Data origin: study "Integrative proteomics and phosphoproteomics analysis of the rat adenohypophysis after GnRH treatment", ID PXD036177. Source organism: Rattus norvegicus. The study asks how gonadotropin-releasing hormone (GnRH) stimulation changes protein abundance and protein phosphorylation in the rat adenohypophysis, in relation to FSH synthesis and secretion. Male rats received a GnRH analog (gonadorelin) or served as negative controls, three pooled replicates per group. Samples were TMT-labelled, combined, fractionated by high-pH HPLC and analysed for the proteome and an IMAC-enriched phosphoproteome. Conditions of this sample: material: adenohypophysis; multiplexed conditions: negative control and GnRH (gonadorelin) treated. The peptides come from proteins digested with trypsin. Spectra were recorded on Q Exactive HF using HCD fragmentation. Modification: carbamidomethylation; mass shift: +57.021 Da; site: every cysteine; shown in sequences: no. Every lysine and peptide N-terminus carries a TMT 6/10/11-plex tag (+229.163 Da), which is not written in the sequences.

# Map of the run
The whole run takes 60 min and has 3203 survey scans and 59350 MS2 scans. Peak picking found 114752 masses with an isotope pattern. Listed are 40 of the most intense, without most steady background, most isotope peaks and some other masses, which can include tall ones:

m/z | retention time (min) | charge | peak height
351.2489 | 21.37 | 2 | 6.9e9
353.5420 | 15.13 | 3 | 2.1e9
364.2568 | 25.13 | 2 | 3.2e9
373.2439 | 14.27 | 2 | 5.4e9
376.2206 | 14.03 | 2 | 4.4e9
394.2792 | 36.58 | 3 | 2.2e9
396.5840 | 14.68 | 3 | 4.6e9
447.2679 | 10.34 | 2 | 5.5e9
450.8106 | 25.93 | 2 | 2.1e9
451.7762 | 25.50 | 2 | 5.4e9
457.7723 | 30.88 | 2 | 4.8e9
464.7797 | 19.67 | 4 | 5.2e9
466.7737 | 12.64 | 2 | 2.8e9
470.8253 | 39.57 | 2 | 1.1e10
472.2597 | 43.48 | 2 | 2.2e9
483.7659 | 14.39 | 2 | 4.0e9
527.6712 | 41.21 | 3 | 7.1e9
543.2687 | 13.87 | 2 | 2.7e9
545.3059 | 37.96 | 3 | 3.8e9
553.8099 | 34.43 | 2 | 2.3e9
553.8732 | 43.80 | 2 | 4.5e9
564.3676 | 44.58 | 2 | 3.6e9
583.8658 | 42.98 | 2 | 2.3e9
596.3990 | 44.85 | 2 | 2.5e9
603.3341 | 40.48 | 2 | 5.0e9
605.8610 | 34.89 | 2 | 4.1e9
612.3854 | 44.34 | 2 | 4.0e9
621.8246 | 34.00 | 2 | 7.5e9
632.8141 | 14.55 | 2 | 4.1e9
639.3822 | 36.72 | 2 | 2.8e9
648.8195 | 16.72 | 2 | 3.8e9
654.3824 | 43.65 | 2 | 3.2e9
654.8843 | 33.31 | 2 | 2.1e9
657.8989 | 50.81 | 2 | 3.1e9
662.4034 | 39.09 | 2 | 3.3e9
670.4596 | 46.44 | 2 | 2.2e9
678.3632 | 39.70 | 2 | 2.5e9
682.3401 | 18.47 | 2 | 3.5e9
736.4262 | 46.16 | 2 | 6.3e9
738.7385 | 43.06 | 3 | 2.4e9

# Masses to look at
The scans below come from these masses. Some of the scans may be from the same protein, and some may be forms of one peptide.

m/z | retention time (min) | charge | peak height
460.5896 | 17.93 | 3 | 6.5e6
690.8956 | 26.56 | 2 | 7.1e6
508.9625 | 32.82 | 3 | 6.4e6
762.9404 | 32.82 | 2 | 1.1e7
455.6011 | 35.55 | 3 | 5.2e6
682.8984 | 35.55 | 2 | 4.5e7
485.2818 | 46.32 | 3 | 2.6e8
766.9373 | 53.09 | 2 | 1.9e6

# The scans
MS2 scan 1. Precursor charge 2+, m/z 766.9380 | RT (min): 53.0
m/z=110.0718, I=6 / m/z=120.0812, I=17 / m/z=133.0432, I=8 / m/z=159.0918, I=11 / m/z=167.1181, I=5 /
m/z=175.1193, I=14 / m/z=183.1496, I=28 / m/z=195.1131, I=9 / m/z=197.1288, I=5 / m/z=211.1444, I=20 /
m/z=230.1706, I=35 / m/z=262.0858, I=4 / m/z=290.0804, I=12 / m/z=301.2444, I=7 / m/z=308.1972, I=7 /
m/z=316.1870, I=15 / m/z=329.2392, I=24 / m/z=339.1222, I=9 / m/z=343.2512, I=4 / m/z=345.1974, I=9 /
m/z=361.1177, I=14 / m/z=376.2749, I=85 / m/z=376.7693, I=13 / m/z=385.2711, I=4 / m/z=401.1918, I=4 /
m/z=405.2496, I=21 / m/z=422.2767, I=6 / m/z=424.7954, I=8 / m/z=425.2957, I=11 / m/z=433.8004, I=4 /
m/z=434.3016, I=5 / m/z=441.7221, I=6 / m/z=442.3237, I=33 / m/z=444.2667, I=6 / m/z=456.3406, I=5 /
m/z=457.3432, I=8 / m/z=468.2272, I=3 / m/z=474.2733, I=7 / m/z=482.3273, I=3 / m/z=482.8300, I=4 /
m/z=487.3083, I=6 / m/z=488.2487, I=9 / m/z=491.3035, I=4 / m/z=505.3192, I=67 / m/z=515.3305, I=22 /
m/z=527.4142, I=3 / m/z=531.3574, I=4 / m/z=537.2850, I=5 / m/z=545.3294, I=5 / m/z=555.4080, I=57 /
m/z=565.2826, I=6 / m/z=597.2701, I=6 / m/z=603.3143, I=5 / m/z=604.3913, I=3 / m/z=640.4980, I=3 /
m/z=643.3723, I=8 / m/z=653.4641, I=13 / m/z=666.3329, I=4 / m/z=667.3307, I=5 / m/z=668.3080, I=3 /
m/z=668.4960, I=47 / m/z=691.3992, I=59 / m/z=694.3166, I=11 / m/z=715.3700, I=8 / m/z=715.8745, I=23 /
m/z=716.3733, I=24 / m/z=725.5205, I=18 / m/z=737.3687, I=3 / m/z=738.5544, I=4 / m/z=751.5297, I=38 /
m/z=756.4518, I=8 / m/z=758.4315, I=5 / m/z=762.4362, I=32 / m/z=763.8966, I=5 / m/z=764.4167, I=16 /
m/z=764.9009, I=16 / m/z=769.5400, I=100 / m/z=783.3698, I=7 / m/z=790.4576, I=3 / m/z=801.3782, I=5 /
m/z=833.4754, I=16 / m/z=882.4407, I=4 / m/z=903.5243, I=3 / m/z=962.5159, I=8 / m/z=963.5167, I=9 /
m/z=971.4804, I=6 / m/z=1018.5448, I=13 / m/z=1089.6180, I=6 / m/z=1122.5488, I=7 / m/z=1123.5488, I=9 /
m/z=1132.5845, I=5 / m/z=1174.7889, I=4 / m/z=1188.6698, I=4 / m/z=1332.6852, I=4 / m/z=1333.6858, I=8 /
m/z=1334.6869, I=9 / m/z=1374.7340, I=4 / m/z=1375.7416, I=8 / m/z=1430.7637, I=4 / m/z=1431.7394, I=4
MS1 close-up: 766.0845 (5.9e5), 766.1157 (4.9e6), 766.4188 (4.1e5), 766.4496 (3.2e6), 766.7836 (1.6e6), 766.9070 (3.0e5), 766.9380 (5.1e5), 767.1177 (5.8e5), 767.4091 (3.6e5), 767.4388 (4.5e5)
Interpreted peaks:
175.1193 y1 +R
515.3305 y4 +NIL
1089.6180 y9
1188.6698 y10 +V
345.1974 b1 +D
444.2667 b2 +V
756.4518 b5 +AQI
903.5243 b6 +F
1018.5448 b7 +N(+0.98)
1132.5845 b8 +N
487.3083 a3
758.4315 p-NH3++
120.0812 imm. F
230.1706 whole tag
First choice: DVAQIFN(+0.98)NILR
Confidence in the match: favoured

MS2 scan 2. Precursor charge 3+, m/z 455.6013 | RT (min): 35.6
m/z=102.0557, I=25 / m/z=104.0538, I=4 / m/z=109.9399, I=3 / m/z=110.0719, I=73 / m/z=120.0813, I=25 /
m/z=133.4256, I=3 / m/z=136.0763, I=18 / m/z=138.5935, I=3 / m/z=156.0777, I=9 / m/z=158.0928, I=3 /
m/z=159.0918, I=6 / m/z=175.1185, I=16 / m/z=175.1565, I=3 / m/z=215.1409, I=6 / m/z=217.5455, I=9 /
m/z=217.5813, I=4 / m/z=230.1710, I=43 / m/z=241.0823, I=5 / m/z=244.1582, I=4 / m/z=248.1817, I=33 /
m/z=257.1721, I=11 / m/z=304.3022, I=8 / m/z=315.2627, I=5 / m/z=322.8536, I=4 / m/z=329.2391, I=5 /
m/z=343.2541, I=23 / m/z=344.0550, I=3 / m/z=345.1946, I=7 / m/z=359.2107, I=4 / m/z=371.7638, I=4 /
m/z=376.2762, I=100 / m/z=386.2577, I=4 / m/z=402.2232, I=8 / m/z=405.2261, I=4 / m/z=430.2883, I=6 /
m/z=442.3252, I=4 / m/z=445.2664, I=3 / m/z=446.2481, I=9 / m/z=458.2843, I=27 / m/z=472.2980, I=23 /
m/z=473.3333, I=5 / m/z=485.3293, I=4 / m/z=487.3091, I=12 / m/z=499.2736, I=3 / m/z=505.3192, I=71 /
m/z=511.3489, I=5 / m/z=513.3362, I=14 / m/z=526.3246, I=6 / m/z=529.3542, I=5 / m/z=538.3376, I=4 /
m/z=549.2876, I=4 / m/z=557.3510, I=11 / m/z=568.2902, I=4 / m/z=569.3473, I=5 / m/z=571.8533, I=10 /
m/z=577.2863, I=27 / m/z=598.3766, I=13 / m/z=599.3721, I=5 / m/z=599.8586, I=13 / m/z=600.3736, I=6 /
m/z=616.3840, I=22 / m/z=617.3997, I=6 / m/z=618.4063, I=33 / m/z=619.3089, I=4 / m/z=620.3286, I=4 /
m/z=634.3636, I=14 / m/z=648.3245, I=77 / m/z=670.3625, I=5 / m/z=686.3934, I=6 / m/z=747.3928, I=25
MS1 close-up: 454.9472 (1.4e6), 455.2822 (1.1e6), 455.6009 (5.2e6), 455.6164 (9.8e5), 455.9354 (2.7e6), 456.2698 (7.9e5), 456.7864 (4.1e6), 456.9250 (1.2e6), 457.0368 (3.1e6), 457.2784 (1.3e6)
Interpreted peaks:
376.2762 y1 +K
505.3192 y2 +E
618.4063 y3 +L
359.2107 b1 +E
446.2481 b2 +S
577.2863 b3 +M
648.3245 b4 +A
747.3928 b5 +V
487.3091 y2-H2O
244.1582 y2-H2O++
549.2876 a3
620.3286 a4
102.0557 imm. E
104.0538 imm. M
230.1710 whole tag
First choice: ESMAVLEK
Confidence in the match: secure

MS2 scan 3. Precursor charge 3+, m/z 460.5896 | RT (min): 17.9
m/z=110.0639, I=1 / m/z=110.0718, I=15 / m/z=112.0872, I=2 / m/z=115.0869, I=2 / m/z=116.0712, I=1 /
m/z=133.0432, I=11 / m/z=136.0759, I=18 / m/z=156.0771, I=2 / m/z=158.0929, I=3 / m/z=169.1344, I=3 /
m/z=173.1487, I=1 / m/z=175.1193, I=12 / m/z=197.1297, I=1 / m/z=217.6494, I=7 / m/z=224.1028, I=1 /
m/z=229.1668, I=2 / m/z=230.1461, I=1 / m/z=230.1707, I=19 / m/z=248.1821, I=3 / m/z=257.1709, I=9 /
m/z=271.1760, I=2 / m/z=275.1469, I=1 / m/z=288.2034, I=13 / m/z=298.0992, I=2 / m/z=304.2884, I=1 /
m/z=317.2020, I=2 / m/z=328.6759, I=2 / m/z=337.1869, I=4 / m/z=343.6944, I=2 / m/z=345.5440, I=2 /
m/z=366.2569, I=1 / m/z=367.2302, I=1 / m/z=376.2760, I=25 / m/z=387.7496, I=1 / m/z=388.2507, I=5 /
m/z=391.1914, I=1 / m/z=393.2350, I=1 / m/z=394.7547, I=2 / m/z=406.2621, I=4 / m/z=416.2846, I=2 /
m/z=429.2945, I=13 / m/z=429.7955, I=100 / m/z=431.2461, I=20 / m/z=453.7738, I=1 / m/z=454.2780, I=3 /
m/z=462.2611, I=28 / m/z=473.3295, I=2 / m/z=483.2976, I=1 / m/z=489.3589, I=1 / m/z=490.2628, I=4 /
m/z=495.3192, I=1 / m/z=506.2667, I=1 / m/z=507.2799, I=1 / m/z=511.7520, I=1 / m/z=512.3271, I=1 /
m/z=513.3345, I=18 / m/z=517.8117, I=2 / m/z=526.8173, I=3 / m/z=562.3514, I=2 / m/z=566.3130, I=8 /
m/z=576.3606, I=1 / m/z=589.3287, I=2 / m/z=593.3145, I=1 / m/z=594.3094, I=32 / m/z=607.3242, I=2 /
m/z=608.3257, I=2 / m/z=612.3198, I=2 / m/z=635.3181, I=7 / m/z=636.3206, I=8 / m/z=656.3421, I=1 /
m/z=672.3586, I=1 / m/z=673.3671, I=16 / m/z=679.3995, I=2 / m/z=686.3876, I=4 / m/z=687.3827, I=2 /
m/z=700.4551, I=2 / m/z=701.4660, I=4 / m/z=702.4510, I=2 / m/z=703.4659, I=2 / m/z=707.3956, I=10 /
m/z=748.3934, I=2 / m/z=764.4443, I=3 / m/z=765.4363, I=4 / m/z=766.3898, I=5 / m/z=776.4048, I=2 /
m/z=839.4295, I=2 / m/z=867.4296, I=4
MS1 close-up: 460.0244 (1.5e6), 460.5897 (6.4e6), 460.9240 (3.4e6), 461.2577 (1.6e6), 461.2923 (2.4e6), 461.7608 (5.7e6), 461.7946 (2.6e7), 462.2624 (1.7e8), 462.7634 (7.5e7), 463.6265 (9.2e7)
Interpreted peaks:
376.2760 y1 +K
513.3345 y2 +H
257.1709 y2++
673.3671 y3 +C
337.1869 y3++
317.2020 b1 +S
431.2461 b2 +N
594.3094 b3 +Y
707.3956 b4 +I
867.4296 b5 +C
656.3421 y3-NH3
328.6759 y3-NH3++
566.3130 a3
679.3995 a4
839.4295 a5
110.0718 imm. H
133.0432 imm. C(cam)
136.0759 imm. Y
230.1707 whole tag
First choice: SNYICHK
Confidence in the match: secure
Likely co-fragmented peptide: HSKPGSVPVVSER (4+, m/z 460.02): y1 175.1193, y3 391.1914, y4 490.2628, y5 589.3287, y6 686.3876

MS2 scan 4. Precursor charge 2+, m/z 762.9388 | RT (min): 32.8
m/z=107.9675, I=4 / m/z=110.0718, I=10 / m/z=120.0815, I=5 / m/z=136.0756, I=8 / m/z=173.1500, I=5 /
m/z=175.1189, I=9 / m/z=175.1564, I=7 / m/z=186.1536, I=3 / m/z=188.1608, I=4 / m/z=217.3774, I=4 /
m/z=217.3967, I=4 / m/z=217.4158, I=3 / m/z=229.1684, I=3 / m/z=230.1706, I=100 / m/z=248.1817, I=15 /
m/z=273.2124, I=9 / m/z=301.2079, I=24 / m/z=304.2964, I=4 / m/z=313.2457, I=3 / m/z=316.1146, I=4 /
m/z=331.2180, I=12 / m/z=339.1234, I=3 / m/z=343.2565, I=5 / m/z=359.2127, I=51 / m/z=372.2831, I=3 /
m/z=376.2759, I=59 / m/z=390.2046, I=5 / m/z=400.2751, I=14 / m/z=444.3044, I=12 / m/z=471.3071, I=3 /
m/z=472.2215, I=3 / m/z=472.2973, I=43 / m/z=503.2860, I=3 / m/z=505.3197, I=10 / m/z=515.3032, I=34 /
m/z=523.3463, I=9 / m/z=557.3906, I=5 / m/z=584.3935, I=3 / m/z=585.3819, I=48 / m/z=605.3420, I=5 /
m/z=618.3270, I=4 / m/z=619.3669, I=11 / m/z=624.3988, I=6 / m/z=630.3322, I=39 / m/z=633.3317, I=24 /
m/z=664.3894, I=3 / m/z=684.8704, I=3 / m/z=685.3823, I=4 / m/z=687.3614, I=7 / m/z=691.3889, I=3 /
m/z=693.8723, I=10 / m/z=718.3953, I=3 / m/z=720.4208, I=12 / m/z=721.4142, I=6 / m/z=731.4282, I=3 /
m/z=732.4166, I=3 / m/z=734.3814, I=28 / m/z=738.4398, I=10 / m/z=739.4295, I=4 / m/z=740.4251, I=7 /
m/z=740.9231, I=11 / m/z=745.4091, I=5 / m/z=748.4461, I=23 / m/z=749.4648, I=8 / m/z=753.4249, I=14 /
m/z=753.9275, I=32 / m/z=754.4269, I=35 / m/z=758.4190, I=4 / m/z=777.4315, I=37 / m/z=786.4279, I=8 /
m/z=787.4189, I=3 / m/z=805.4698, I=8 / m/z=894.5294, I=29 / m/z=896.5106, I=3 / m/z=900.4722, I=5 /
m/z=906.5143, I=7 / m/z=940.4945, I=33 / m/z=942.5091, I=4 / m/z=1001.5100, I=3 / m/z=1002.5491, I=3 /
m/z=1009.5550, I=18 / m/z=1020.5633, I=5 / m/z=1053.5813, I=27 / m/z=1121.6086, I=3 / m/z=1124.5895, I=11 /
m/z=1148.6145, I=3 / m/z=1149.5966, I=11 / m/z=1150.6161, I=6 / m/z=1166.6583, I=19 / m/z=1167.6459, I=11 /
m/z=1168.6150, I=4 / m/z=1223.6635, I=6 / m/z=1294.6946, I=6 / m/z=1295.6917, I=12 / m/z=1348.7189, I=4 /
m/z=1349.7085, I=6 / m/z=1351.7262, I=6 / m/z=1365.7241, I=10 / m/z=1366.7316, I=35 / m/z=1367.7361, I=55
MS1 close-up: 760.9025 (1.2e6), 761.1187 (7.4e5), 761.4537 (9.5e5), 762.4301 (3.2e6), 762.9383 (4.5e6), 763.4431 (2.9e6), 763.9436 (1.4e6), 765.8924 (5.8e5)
Interpreted peaks:
376.2759 y1 +K
505.3197 y2 +E
619.3669 y3 +N
777.4315 y5 +GT
940.4945 y6 +Y
1053.5813 y7 +L
1166.6583 y8 +I
359.2127 b1 +E
472.2973 b2 +I
585.3819 b3 +L
748.4461 b4 +Y
805.4698 b5 +G
906.5143 b6 +T
1020.5633 b7 +N
1149.5966 b8 +E
1002.5491 b7-H2O
331.2180 a1
444.3044 a2
557.3906 a3
1121.6086 a8
753.9275 p-H2O++
754.4269 p-NH3++
136.0756 imm. Y
230.1706 whole tag
First choice: EILYGTNEK
Confidence in the match: secure

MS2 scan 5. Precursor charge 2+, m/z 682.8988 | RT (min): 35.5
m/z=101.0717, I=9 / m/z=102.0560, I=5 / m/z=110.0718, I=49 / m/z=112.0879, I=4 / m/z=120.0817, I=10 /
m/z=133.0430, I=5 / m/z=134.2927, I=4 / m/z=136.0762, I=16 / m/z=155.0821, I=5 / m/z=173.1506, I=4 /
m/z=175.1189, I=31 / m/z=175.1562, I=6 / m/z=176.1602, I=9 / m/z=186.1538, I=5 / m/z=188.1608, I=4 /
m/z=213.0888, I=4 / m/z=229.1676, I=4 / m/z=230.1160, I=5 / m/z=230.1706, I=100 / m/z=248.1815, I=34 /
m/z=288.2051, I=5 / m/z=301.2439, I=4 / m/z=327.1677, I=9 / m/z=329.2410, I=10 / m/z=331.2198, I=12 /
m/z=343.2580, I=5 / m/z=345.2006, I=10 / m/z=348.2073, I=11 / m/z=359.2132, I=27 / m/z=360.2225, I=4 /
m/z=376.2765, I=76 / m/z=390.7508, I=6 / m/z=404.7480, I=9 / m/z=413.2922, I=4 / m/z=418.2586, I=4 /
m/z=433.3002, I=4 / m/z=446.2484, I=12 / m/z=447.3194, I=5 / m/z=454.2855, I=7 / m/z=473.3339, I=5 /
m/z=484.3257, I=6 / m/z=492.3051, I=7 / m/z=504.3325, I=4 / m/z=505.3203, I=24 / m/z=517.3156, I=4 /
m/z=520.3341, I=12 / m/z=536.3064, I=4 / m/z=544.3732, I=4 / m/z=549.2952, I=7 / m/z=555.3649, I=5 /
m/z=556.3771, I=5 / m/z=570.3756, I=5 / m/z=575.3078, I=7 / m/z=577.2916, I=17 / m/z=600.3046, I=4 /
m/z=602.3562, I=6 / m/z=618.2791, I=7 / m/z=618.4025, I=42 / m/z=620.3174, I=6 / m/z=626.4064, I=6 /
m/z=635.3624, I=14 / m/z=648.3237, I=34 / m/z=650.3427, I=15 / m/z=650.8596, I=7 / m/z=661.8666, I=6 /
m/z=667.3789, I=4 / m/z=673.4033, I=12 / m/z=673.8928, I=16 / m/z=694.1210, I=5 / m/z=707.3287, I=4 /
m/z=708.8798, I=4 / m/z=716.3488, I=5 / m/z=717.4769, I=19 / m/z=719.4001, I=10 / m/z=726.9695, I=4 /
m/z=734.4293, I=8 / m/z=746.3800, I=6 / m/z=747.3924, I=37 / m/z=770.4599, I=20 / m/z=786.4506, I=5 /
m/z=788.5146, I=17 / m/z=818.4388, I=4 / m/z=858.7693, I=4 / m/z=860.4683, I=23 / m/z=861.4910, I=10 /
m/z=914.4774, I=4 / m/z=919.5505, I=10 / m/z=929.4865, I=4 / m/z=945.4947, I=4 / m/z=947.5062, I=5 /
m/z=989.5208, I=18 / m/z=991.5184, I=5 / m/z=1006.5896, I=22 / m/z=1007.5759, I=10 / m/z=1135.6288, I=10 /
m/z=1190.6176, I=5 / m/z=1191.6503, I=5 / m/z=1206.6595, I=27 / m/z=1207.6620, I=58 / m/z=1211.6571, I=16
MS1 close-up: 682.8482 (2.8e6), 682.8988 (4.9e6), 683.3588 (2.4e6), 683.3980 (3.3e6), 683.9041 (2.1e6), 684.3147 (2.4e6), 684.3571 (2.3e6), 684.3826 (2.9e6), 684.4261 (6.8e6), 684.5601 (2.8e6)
The same neutral mass as scan 2, at another charge and at about the same time. The peaks in common include scan 2's b1, b2, b3, b4, b5, y1, y2 and y3.
Interpreted peaks:
376.2765 y1 +K
505.3203 y2 +E
618.4025 y3 +L
717.4769 y4 +V
788.5146 y5 +A
919.5505 y6 +M
1006.5896 y7 +S
359.2132 b1 +E
446.2484 b2 +S
577.2916 b3 +M
648.3237 b4 +A
747.3924 b5 +V
860.4683 b6 +L
989.5208 b7 +E
331.2198 a1
549.2952 a3
719.4001 a5
673.8928 p-H2O++
102.0560 imm. E
230.1706 whole tag
First choice: ESMAVLEK
Confidence in the match: secure

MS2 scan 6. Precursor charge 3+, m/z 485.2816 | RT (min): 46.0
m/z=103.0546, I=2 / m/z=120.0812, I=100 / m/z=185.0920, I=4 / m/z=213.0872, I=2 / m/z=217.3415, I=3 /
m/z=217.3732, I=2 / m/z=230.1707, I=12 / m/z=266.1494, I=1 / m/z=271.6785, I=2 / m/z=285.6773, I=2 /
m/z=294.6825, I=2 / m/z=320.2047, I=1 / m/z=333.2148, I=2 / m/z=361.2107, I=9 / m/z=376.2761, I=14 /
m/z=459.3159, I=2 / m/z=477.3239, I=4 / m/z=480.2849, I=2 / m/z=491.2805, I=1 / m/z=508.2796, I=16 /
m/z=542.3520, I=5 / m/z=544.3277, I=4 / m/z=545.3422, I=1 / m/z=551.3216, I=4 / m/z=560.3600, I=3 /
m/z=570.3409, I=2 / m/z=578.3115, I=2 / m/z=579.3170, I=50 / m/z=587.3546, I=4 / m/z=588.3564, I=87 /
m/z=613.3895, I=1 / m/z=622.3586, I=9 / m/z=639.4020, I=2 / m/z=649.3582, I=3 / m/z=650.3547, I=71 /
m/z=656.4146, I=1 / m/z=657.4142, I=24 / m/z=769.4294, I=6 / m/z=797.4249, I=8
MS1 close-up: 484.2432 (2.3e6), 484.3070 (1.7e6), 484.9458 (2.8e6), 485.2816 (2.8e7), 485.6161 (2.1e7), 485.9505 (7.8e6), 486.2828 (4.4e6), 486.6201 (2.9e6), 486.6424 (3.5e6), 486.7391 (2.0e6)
Interpreted peaks:
376.2761 y1 +K
657.4142 y4 +SPP
650.3547 b3 +FLC
797.4249 b4 +F
639.4020 y4-H2O
320.2047 y4-H2O++
622.3586 a3
769.4294 a4
185.0920 internal SP
120.0812 imm. F
230.1707 whole tag
First choice: FLCFSPPK
Confidence in the match: favoured
Not ruled out: FLCFPSPK, outside chance
The order of two neighbouring residues is in doubt.

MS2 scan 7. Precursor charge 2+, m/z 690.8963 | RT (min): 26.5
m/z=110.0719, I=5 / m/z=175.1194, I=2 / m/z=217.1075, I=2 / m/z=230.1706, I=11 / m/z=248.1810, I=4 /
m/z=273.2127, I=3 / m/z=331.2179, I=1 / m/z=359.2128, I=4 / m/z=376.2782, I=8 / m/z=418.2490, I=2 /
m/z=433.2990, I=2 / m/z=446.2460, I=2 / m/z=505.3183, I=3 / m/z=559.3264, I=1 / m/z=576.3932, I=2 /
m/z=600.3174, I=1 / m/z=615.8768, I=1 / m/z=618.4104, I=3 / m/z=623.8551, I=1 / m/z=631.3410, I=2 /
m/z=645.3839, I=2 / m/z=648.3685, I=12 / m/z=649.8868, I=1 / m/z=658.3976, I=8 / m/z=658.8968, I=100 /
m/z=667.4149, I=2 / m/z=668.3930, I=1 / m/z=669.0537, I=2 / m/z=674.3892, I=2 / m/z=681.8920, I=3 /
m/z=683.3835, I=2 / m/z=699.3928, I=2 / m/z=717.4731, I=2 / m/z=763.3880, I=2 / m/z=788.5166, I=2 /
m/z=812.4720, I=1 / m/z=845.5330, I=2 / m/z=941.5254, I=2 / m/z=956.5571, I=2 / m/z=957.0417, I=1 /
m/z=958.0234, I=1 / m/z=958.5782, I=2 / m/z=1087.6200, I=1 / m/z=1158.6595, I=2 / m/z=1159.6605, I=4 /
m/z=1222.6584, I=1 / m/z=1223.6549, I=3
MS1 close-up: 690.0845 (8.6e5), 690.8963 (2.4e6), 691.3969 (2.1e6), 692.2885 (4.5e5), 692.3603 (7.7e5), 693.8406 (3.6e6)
Compared with scan 5, the neutral mass is about 15.99 Da heavier. The peaks in common include that scan's b1, b2, y1, y2, y3, y4 and y5. Shifted by that mass: that scan's b5 to 763.3880.
Interpreted peaks:
376.2782 y1 +K
505.3183 y2 +E
618.4104 y3 +L
717.4731 y4 +V
788.5166 y5 +A
359.2128 b1 +E
446.2460 b2 +S
763.3880 b5 +M(+15.99)AV
958.5782 y7-CH4SO
600.3174 b4-CH4SO
699.3928 b5-CH4SO
812.4720 b6-CH4SO
331.2179 a1
418.2490 a2
658.8968 p-CH4SO++
681.8920 p-H2O++
230.1706 whole tag
First choice: ESM(+15.99)AVLEK
Confidence in the match: probable

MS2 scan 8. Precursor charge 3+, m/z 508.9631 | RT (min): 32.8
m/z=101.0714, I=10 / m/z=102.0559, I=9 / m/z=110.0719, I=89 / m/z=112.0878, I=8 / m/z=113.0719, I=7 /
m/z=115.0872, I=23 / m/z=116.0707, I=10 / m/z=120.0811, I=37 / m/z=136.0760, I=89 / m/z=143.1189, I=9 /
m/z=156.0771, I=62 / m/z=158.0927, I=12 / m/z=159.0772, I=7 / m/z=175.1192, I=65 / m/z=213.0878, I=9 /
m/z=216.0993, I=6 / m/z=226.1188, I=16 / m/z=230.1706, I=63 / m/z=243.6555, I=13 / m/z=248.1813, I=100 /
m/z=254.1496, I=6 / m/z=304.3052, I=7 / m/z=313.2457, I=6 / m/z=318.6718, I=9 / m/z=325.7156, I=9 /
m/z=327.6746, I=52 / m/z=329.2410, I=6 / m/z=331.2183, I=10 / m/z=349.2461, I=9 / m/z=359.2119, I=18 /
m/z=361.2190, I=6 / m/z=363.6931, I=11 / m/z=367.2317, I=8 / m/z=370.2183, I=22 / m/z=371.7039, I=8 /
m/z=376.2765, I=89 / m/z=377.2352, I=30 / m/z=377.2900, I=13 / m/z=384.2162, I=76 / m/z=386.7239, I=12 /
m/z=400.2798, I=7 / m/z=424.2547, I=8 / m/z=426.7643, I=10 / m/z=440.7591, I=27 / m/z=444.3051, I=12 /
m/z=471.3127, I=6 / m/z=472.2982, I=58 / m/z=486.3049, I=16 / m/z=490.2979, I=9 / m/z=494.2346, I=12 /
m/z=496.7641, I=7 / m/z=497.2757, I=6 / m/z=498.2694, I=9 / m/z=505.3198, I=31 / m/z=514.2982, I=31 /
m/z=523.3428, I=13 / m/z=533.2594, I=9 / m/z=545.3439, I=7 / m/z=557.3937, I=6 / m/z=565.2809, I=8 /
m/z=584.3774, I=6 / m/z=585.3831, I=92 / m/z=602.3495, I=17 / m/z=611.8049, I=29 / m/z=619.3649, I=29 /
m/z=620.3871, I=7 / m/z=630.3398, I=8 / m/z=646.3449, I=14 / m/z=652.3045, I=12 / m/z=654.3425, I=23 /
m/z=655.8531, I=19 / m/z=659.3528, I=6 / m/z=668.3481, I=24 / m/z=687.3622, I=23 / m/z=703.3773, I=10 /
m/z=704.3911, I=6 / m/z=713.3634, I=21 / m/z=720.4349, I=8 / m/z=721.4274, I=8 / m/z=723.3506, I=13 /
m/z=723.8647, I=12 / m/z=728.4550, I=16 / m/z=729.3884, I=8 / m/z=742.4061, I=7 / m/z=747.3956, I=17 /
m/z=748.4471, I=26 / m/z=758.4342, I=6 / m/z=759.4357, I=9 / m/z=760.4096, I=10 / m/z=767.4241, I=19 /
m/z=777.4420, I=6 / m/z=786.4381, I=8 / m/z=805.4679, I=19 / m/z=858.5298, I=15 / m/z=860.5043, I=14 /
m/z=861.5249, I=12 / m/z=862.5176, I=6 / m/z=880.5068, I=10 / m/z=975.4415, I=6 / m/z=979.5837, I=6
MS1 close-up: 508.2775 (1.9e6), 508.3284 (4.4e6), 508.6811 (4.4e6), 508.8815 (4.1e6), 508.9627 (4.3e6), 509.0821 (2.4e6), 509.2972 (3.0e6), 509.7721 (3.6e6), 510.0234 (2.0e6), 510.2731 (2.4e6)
Same neutral mass as scan 4, at another charge and at about the same time. The peaks in common include that scan's b1, b2, b3, b4, b5, y1, y2 and y3.
Interpreted peaks:
376.2765 y1 +K
505.3198 y2 +E
619.3649 y3 +N
359.2119 b1 +E
472.2982 b2 +I
585.3831 b3 +L
748.4471 b4 +Y
805.4679 b5 +G
703.3773 y4-NH3
760.4096 y5-NH3
331.2183 a1
444.3051 a2
102.0559 imm. E
136.0760 imm. Y
230.1706 whole tag
First choice: EILYGTNEK
Confidence in the match: secure

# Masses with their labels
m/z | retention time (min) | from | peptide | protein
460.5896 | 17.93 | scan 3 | SNYICHK | Rock2
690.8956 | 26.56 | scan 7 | ESM(+15.99)AVLEK | Cab39
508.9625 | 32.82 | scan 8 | EILYGTNEK | Cab39
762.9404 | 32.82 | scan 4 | EILYGTNEK | Cab39
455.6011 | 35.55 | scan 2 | ESMAVLEK | Cab39
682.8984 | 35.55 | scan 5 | ESMAVLEK | Cab39
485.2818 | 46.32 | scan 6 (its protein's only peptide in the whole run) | FLCFSPPK (uncertain) | Tpm1, if the peptide is right (rests on one peptide)
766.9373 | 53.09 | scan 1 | DVAQIFN(+0.98)NILR (uncertain) | Cab39, if the peptide is right

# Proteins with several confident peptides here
- Scans 2, 4, 5, 7 and 8: 2 peptides of Calcium binding protein 39 (Cab39, D3ZJ77). These scans cover residues 21-28 and 52-60 of its 341 residues. Scan 1 may belong here too.